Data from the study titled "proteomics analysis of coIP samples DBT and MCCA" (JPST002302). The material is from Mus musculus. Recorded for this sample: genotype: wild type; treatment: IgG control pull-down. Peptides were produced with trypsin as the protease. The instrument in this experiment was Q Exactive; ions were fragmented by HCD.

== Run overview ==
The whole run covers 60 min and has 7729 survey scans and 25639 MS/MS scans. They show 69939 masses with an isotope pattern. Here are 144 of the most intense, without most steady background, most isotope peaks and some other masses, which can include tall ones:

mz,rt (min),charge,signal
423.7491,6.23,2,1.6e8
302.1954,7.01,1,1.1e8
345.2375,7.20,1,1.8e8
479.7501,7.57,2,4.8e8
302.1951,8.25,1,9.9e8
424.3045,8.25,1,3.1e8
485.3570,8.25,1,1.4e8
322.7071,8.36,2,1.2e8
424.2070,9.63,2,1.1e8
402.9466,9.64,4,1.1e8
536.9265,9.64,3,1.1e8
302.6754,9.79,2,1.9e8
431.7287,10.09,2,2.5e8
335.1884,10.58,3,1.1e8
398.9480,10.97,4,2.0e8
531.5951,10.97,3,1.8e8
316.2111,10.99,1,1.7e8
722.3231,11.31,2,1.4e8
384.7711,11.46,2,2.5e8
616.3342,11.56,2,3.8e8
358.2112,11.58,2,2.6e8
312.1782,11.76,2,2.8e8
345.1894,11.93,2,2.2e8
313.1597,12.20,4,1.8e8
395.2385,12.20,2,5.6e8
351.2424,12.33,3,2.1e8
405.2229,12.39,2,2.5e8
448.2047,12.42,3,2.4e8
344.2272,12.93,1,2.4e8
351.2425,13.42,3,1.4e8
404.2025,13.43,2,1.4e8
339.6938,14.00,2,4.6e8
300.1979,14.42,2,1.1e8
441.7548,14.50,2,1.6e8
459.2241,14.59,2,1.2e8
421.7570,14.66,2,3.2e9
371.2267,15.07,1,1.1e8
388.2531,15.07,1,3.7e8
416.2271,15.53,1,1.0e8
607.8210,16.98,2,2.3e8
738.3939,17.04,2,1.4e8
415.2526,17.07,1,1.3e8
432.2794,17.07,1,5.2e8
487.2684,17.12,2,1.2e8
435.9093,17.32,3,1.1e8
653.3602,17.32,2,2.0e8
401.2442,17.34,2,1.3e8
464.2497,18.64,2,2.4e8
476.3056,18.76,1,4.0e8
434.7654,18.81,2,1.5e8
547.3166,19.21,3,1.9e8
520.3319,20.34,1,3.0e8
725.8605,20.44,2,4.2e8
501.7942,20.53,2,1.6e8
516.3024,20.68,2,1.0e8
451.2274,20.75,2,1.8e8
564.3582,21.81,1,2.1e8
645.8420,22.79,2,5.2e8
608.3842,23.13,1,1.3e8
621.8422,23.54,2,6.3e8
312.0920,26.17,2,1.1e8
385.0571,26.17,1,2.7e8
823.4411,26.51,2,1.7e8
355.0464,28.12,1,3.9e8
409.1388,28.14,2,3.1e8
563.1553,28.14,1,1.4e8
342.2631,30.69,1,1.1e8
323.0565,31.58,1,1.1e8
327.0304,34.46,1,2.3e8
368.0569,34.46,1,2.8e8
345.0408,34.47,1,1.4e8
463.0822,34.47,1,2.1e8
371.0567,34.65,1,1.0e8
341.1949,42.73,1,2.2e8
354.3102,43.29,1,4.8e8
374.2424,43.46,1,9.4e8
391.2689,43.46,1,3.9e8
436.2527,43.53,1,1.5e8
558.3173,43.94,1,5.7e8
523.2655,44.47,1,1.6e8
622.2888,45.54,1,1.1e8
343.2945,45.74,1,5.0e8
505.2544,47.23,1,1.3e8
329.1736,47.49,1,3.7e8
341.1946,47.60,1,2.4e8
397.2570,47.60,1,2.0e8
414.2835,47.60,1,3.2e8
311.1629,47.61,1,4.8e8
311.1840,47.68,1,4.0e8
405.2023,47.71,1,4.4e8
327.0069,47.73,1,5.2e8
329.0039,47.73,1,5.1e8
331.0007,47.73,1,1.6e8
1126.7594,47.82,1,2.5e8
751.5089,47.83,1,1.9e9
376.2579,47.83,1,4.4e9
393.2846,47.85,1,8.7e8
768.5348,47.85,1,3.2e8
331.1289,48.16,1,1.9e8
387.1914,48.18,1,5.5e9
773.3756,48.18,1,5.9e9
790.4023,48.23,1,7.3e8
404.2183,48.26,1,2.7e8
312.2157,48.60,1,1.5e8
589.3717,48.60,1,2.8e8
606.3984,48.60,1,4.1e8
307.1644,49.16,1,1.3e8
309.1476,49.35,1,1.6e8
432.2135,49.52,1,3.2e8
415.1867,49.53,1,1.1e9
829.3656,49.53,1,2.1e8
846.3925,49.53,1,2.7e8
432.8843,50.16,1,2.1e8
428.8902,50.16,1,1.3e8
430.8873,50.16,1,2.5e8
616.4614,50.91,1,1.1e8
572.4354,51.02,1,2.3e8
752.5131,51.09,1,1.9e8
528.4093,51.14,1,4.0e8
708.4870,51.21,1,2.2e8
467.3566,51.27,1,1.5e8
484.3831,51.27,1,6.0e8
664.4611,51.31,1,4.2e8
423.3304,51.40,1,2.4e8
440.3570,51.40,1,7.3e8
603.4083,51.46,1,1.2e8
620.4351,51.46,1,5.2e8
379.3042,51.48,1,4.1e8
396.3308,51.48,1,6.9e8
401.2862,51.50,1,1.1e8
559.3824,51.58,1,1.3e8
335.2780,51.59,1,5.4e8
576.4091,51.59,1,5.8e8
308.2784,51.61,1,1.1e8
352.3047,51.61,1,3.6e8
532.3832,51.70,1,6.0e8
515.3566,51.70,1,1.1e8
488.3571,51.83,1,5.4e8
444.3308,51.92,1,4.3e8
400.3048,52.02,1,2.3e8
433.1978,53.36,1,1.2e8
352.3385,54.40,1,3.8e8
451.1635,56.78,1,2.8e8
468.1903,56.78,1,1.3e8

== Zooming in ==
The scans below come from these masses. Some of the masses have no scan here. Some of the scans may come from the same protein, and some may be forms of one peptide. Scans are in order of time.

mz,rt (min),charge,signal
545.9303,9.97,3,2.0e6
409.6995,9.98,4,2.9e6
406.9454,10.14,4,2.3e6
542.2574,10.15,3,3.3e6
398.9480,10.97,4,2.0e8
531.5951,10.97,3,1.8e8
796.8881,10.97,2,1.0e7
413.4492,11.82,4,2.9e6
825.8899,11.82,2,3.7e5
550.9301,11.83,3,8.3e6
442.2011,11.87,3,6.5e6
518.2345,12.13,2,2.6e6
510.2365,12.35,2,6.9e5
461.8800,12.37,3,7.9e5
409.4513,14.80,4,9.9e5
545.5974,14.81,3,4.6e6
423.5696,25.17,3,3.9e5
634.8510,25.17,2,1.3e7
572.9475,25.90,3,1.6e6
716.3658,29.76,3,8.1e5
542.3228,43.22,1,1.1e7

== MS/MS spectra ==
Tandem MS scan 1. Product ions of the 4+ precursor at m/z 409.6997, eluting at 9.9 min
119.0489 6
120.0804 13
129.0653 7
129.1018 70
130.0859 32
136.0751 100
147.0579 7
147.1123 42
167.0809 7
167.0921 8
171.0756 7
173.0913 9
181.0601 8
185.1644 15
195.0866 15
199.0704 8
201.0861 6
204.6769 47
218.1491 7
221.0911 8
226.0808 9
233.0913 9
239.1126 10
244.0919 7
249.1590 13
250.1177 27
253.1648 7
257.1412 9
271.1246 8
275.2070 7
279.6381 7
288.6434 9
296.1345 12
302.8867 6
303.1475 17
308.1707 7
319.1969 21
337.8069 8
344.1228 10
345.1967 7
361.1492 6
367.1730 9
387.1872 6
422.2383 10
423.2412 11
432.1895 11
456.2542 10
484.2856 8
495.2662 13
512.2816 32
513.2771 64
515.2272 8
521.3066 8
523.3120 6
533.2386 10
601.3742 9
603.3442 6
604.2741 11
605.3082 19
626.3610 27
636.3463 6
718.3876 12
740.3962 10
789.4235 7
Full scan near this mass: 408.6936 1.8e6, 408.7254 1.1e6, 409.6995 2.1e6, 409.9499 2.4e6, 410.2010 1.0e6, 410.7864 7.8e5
Match: (+43.01)-MKETAENYLGHTAK [strong]
Protein: Stress-70 protein, mitochondrial (Hspa9, P38647)
Peak assignments:
129.1018 y1-H2O
130.0859 y1-NH3
136.0751 immonium Y
147.0579 a1
147.1123 y1
167.0921 internal-GH-CO
173.0913 internal-TA
195.0866 internal-GH
201.0861 internal-AE
218.1491 y2
226.0808 internal-EN-H2O
239.1126 internal-HT
244.0919 internal-EN
257.1412 y5²⁺
296.1345 internal-GHT
303.1475 b2
308.1707 internal-LGH
319.1969 y3
367.1730 internal-GHTA
432.1895 b3
456.2542 y4
495.2662 y5-H2O
513.2771 y5
515.2272 b4-H2O
533.2386 b4
604.2741 b5
626.3610 y6
789.4235 y7

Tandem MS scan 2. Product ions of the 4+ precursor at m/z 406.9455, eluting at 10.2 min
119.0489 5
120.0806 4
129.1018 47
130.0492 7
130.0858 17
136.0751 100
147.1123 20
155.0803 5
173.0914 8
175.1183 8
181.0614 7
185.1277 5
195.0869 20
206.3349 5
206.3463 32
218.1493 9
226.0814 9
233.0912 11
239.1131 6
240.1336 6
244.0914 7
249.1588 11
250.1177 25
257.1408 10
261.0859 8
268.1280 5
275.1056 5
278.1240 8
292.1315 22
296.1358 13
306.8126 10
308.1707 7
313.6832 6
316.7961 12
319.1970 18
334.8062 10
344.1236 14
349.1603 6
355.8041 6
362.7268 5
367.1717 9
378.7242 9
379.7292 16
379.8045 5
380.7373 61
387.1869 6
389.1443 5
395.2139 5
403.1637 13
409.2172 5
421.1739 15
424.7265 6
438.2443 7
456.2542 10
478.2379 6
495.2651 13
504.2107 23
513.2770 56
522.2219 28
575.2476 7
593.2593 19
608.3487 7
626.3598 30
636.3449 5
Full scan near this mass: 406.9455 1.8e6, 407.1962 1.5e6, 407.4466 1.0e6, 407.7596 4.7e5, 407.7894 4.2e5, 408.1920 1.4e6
Relative to scan 1, the neutral mass is about 11.02 Da lighter. The peaks in common include that scan's y1, y2, y3, y4, y5, y5²⁺ and y6. Moved by the same mass: scan 1's b2 to 292.1315, b3 to 421.1739, b4 to 522.2219, b5 to 593.2593.
Match: M(+31.99)KETAENYLGHTAK [strong]
Protein: Stress-70 protein, mitochondrial (Hspa9, P38647)
Peak assignments:
129.1018 y1-H2O
130.0858 y1-NH3
136.0751 immonium Y
147.1123 y1
155.0803 internal-TA-H2O
173.0914 internal-TA
195.0869 internal-GH
218.1493 y2
226.0814 internal-EN-H2O
239.1131 internal-HT
244.0914 internal-EN
257.1408 y5²⁺
275.1056 b2-NH3
278.1240 internal-GHT-H2O
292.1315 b2
296.1358 internal-GHT
308.1707 internal-LGH
313.6832 y6²⁺
319.1970 y3
367.1717 internal-GHTA
395.2139 y7²⁺
403.1637 b3-H2O
409.2172 internal-LGHT
421.1739 b3
438.2443 y4-H2O
456.2542 y4
495.2651 y5-H2O
504.2107 b4-H2O
513.2770 y5
522.2219 b4
575.2476 b5-H2O
593.2593 b5
608.3487 y6-H2O
626.3598 y6

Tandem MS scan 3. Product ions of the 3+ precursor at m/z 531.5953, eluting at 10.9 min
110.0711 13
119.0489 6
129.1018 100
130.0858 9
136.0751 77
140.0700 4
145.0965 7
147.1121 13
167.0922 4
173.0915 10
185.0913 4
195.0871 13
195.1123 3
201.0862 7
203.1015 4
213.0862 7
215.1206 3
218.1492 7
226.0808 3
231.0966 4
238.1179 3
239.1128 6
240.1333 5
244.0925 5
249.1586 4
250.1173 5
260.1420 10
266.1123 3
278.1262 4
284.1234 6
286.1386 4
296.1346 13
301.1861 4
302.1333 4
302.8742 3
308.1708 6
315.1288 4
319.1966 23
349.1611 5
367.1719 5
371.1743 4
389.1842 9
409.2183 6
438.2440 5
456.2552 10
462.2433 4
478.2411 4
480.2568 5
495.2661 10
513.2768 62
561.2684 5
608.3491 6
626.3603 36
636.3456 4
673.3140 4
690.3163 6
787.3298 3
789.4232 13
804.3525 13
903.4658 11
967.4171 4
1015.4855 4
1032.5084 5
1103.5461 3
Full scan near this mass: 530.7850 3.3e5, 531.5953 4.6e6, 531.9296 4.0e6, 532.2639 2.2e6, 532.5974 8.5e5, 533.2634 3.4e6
Compared with scan 2, the neutral mass is about 31.99 Da lighter. Recurring here: scan 2's y1, y2, y3, y4, y5 and y6. Shifted by that mass: scan 2's b2 to 260.1420, b3 to 389.1842, b5 to 561.2684.
Match: MKETAENYLGHTAK [very strong]
Protein: Stress-70 protein, mitochondrial (Hspa9, P38647)
Peak assignments:
110.0711 immonium H
129.1018 y1-H2O
130.0858 y1-NH3
136.0751 immonium Y
145.0965 internal-TA-CO
147.1121 y1
167.0922 internal-GH-CO
173.0915 internal-TA
195.0871 internal-GH
201.0862 internal-AE
203.1015 internal-ET-CO
213.0862 internal-ET-H2O
218.1492 y2
226.0808 internal-EN-H2O
231.0966 internal-ET
239.1128 internal-HT
244.0925 internal-EN
260.1420 b2
278.1262 internal-GHT-H2O
284.1234 internal-ETA-H2O
296.1346 internal-GHT
301.1861 y3-H2O
302.1333 internal-ETA
308.1708 internal-LGH
315.1288 internal-AEN
319.1966 y3
367.1719 internal-GHTA
371.1743 b3-H2O
389.1842 b3
409.2183 internal-LGHT
438.2440 y4-H2O
456.2552 y4
495.2661 y5-H2O
513.2768 y5
561.2684 b5
608.3491 y6-H2O
626.3603 y6
690.3163 b6
787.3298 b7-NH3
789.4232 y7
804.3525 b7
903.4658 y8
967.4171 b8
1015.4855 y9-NH3
1032.5084 y9
1103.5461 y10

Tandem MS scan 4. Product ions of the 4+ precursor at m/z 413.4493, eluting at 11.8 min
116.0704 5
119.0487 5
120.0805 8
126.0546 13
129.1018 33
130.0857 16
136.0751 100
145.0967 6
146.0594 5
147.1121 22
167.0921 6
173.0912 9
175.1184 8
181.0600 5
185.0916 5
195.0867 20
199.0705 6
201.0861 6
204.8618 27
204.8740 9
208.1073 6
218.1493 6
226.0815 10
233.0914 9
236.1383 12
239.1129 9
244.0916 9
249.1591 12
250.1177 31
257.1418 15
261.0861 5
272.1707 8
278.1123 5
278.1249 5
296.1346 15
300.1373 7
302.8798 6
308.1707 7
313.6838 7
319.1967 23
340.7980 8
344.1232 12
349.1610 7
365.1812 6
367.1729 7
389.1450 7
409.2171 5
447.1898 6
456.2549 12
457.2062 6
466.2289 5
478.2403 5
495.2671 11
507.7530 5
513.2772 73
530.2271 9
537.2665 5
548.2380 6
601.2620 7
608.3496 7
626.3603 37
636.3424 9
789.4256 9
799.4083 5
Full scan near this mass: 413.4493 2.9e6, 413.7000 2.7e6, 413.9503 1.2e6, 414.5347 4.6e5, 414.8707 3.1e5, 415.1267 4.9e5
Against scan 3, the neutral mass is about 58.00 Da heavier. The peaks in common include that scan's y1, y2, y3, y4, y5, y6 and y7. Shifted by that mass: scan 3's b3 to 447.1898.
Match: (+42.01)-M(+15.99)KETAENYLGHTAK [strong]
Protein: Stress-70 protein, mitochondrial (Hspa9, P38647)
Peak assignments:
129.1018 y1-H2O
130.0857 y1-NH3
136.0751 immonium Y
145.0967 internal-TA-CO
147.1121 y1
167.0921 internal-GH-CO
173.0912 internal-TA
195.0867 internal-GH
201.0861 internal-AE
218.1493 y2
226.0815 internal-EN-H2O
239.1129 internal-HT
244.0916 internal-EN
250.1177 internal-NY-CO
257.1418 y5²⁺
278.1123 internal-NY
278.1249 internal-GHT-H2O
296.1346 internal-GHT
300.1373 b2-H2O
308.1707 internal-LGH
313.6838 y6²⁺
319.1967 y3
367.1729 internal-GHTA
409.2171 internal-LGHT
447.1898 b3
456.2549 y4
495.2671 y5-H2O
507.7530 y9-H2O²⁺
513.2772 y5
530.2271 b4-H2O
548.2380 b4
601.2620 b5-H2O
608.3496 y6-H2O
626.3603 y6
789.4256 y7

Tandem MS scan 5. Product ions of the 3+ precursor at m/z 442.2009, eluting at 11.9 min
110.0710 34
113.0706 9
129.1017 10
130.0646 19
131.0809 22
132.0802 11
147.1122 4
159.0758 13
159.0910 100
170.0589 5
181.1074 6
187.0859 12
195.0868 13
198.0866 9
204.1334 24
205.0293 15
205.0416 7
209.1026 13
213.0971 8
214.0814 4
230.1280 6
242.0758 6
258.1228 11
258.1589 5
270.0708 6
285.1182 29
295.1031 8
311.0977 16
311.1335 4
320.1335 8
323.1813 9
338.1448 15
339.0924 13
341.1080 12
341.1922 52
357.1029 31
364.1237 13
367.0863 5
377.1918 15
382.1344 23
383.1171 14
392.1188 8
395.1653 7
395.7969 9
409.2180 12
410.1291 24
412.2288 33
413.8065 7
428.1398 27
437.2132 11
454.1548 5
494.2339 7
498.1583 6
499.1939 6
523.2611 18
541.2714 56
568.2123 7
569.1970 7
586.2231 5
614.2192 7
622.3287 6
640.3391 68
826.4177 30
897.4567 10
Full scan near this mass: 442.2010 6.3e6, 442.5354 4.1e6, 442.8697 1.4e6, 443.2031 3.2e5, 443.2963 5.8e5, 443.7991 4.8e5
Match: ASN(-17.03)GDAWVEAHGK [moderate]
Protein: Stress-70 protein, mitochondrial (Hspa9, P38647), if the peptide is right
Peak assignments:
110.0710 immonium H
129.1017 y1-H2O
131.0809 a2
147.1122 y1
159.0758 b2
159.0910 immonium W
181.1074 internal-AH-CO
195.0868 internal-HG
204.1334 y2
209.1026 internal-AH
230.1280 internal-AW-CO
242.0758 internal-SN(-17.03)G
258.1228 internal-AW
270.0708 internal-N(-17.03)GD
295.1031 b4-H2O
320.1335 internal-EAH-H2O
323.1813 y3-H2O
338.1448 internal-EAH
341.1080 internal-N(-17.03)GDA
341.1922 y3
357.1029 internal-SN(-17.03)GD
395.1653 internal-EAHG
410.1291 b5-H2O
412.2288 y4
428.1398 b5
437.2132 internal-VEAH
523.2611 y5-H2O
541.2714 y5
622.3287 y6-H2O
640.3391 y6
826.4177 y7
897.4567 y8

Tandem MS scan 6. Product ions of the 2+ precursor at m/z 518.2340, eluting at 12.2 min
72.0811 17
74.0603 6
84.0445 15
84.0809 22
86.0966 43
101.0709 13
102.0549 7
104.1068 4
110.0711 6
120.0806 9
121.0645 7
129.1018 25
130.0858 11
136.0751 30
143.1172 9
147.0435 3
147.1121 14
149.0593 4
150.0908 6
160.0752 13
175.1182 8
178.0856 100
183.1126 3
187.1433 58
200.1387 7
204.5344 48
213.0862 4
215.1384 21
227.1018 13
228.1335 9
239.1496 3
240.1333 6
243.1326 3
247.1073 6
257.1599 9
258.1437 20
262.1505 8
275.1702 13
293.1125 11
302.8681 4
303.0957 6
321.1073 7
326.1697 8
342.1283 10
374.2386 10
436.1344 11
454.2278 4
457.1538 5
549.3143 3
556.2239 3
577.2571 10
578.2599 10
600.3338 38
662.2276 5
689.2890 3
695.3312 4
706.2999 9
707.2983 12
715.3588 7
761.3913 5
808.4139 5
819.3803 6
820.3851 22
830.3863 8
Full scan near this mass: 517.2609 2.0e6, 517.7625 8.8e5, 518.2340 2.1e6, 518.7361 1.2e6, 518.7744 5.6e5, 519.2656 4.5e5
Match: (+42.01)-YDDPEVQK [strong]
Protein: Stress-70 protein, mitochondrial (Hspa9, P38647)
Peak assignments:
72.0811 immonium V
84.0445 immonium E-H2O
84.0809 immonium K-NH3
101.0709 immonium Q
102.0549 immonium E
129.1018 y1-H2O
130.0858 y1-NH3
136.0751 immonium Y
147.1121 y1
178.0856 a1
257.1599 y2-H2O
258.1437 y2-NH3
275.1702 y2
293.1125 a2
303.0957 b2-H2O
321.1073 b2
326.1697 internal-PEV
342.1283 internal-DPE
374.2386 y3
436.1344 b3
454.2278 internal-PEVQ
457.1538 internal-DDPE
600.3338 y5
662.2276 b5
715.3588 y6
830.3863 y7

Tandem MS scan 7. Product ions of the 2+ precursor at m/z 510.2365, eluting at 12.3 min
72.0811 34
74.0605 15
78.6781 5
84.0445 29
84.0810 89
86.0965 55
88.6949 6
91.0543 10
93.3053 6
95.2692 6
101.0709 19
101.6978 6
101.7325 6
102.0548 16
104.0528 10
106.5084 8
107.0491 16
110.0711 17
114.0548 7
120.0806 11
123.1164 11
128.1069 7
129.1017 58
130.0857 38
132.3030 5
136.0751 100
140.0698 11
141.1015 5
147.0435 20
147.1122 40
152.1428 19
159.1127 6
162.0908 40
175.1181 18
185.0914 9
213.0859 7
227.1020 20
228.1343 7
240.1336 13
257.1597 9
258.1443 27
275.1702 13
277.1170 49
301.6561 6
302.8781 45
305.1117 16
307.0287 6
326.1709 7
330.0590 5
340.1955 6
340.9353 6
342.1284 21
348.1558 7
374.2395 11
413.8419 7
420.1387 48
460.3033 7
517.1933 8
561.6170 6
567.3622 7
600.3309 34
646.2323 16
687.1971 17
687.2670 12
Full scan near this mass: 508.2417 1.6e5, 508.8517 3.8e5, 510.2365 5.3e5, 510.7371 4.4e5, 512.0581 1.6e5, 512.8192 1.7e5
Against scan 6, this peptide measures about 16.00 Da lighter. The peaks in common include scan 6's y1, y2, y3 and y5. Shifted by that mass: scan 6's b2 to 305.1117, b3 to 420.1387, b5 to 646.2323.
Match: (+26.02)-YDDPEVQK [strong]
Protein: Stress-70 protein, mitochondrial (Hspa9, P38647)
Peak assignments:
72.0811 immonium V
84.0445 immonium E-H2O
84.0810 immonium K-NH3
101.0709 immonium Q
102.0548 immonium E
129.1017 y1-H2O
130.0857 y1-NH3
136.0751 immonium Y
147.1122 y1
162.0908 a1
257.1597 y2-H2O
258.1443 y2-NH3
275.1702 y2
277.1170 a2
305.1117 b2
326.1709 internal-PEV
342.1284 internal-DPE
374.2395 y3
420.1387 b3
517.1933 b4
600.3309 y5
646.2323 b5

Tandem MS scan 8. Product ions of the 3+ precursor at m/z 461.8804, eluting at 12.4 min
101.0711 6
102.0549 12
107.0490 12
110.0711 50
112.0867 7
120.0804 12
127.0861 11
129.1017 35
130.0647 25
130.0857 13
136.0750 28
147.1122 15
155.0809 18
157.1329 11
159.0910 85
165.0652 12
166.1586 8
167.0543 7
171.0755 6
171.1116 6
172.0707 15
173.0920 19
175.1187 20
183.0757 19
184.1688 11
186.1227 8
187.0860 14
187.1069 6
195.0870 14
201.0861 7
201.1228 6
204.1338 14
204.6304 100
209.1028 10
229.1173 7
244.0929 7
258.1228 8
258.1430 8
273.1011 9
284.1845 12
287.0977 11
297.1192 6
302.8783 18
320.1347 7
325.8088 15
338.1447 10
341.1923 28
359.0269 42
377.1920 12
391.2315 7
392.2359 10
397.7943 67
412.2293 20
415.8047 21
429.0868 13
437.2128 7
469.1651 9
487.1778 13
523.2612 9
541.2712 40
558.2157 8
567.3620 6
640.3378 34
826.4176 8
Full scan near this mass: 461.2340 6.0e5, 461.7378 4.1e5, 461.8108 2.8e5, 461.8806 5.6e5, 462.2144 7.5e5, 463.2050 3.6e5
Match: (+42.01)-ASNGDAWVEAHGK [strong]
Protein: Stress-70 protein, mitochondrial (Hspa9, P38647)
Peak assignments:
102.0549 immonium E
110.0711 immonium H
129.1017 y1-H2O
130.0857 y1-NH3
147.1122 y1
159.0910 immonium W
173.0920 a2
183.0757 b2-H2O
186.1227 y2-H2O
187.1069 y2-NH3
201.0861 b2
204.1338 y2
244.0929 internal-GDA
287.0977 internal-NGD
297.1192 b3-H2O
320.1347 internal-EAH-H2O
338.1447 internal-EAH
341.1923 y3
412.2293 y4
437.2128 internal-VEAH
469.1651 b5-H2O
487.1778 b5
523.2612 y5-H2O
541.2712 y5
558.2157 b6
640.3378 y6
826.4176 y7

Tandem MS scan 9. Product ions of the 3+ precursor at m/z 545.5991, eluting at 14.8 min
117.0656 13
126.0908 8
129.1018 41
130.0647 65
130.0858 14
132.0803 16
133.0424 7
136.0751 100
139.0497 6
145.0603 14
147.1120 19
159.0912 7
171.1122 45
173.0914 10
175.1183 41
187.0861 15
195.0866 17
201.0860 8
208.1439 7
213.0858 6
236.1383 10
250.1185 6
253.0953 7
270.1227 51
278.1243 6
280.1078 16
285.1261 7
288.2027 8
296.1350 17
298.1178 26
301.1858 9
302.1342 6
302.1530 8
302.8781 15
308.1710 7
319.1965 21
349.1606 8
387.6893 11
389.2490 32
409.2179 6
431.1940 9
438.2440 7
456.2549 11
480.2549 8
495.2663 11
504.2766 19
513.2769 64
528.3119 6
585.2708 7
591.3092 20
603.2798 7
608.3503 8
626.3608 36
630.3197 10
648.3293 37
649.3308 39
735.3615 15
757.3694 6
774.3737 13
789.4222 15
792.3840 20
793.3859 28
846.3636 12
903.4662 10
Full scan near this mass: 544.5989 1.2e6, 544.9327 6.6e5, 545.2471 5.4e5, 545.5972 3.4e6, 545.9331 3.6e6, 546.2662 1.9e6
Against scan 4, the neutral mass is about 15.99 Da lighter. The peaks in common include that scan's y1, y3, y4, y5, y6 and y7. Moved by the same mass: scan 4's b3 to 431.1940.
Match: (+26.02)-M(+15.99)KETAENYLGHTAK [strong]
Protein: Stress-70 protein, mitochondrial (Hspa9, P38647)
Peak assignments:
129.1018 y1-H2O
130.0858 y1-NH3
136.0751 immonium Y
147.1120 y1
278.1243 internal-GHT-H2O
285.1261 b2-NH3
296.1350 internal-GHT
301.1858 y3-H2O
302.1342 internal-ETA
302.1530 b2
308.1710 internal-LGH
319.1965 y3
409.2179 internal-LGHT
431.1940 b3
438.2440 y4-H2O
456.2549 y4
495.2663 y5-H2O
513.2769 y5
585.2708 b5-H2O
603.2798 b5
608.3503 y6-H2O
626.3608 y6
789.4222 y7
846.3636 b7
903.4662 y8

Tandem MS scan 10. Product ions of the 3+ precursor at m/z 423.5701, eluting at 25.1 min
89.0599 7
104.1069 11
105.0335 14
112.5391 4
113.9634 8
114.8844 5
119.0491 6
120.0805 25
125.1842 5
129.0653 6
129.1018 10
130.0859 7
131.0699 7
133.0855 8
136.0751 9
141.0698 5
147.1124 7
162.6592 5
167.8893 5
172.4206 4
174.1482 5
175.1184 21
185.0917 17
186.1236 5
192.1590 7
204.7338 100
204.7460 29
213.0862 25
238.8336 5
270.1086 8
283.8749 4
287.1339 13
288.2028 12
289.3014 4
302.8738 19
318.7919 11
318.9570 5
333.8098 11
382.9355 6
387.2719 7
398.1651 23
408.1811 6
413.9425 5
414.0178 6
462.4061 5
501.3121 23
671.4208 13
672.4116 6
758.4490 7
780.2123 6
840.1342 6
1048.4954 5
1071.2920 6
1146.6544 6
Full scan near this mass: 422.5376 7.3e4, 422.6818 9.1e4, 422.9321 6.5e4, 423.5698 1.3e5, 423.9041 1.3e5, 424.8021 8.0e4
Match: (+26.02)-DAGQISGLNVLR [strong]
Protein: Stress-70 protein, mitochondrial (Hspa9, P38647)
Peak assignments:
175.1184 y1
185.0917 a2
213.0862 b2
270.1086 b3
288.2028 y2
387.2719 y3
398.1651 b4
501.3121 y4
671.4208 y6
758.4490 y7

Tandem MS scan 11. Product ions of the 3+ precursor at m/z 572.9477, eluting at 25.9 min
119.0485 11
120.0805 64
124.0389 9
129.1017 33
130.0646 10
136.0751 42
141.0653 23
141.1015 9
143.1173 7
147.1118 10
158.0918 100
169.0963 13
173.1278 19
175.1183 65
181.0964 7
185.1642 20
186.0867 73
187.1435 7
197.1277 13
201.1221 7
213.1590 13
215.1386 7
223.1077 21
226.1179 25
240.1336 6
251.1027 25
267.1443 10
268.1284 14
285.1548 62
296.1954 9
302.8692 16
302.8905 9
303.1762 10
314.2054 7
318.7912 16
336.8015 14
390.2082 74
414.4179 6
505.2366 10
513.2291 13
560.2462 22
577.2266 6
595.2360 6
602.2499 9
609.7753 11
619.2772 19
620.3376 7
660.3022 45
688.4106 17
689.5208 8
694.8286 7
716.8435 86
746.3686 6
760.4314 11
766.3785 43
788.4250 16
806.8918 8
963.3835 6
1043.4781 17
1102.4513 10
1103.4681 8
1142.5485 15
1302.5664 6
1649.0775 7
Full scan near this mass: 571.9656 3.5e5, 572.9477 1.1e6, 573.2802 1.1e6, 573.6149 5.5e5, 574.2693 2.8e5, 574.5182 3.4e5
Match: not identified

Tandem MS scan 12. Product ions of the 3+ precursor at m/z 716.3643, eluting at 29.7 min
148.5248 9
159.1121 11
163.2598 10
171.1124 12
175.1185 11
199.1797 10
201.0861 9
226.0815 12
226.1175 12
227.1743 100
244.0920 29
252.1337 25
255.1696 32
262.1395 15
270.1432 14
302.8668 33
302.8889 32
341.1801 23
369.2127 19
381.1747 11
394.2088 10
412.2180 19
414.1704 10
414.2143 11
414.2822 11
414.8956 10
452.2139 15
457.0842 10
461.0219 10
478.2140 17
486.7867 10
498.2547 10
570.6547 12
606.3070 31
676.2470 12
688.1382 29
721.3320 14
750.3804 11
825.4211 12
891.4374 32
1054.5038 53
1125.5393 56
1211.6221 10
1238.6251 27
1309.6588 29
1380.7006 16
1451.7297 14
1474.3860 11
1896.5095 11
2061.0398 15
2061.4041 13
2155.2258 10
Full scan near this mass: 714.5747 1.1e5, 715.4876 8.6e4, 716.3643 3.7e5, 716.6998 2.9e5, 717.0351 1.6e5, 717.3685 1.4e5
Match: (+42.01)-VINEPTAAALAYGLDKSEDK [strong]
Protein: Stress-70 protein, mitochondrial (Hspa9, P38647)
Peak assignments:
171.1124 internal-GL
226.0815 internal-NE-H2O
227.1743 a2
244.0920 internal-NE
252.1337 internal-PTA-H2O
255.1696 b2
262.1395 y2
270.1432 internal-PTA
341.1801 internal-PTAA
369.2127 b3
412.2180 internal-PTAAA
478.2140 y4
498.2547 b4
606.3070 y5
721.3320 y6
825.4211 y16²⁺
891.4374 y8
1054.5038 y9
1125.5393 y10
1238.6251 y11
1309.6588 y12
1380.7006 y13
1451.7297 y14

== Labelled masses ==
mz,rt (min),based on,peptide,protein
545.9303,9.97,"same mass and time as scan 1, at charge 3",(+43.01)-MKETAENYLGHTAK,Hspa9
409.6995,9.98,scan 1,(+43.01)-MKETAENYLGHTAK,Hspa9
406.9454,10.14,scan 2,M(+31.99)KETAENYLGHTAK,Hspa9
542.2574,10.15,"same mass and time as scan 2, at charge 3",M(+31.99)KETAENYLGHTAK,Hspa9
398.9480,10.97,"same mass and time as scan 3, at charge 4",MKETAENYLGHTAK,Hspa9
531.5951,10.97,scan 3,MKETAENYLGHTAK,Hspa9
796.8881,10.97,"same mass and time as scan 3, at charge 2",MKETAENYLGHTAK,Hspa9
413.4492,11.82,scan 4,(+42.01)-M(+15.99)KETAENYLGHTAK,Hspa9
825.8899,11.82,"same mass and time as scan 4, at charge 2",(+42.01)-M(+15.99)KETAENYLGHTAK,Hspa9
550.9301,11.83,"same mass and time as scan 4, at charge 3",(+42.01)-M(+15.99)KETAENYLGHTAK,Hspa9
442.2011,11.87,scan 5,ASN(-17.03)GDAWVEAHGK (uncertain),"Hspa9, if the peptide is right"
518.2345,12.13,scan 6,(+42.01)-YDDPEVQK,Hspa9
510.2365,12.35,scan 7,(+26.02)-YDDPEVQK,Hspa9
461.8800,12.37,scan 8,(+42.01)-ASNGDAWVEAHGK,Hspa9
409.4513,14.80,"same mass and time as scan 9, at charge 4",(+26.02)-M(+15.99)KETAENYLGHTAK,Hspa9
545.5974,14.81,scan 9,(+26.02)-M(+15.99)KETAENYLGHTAK,Hspa9
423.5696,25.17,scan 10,(+26.02)-DAGQISGLNVLR,Hspa9
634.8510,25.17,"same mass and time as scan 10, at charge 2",(+26.02)-DAGQISGLNVLR,Hspa9
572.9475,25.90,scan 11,no label,-
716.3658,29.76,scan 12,(+42.01)-VINEPTAAALAYGLDKSEDK,Hspa9
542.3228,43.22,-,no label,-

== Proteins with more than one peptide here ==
- Scans 1, 2, 3, 4, 6, 7, 8, 9, 10 and 12: 5 peptides of Stress-70 protein, mitochondrial (Hspa9, P38647). These scans cover residues 128-135, 147-159, 174-187 and 207-238 of its 679 residues. Scan 5 may belong here too.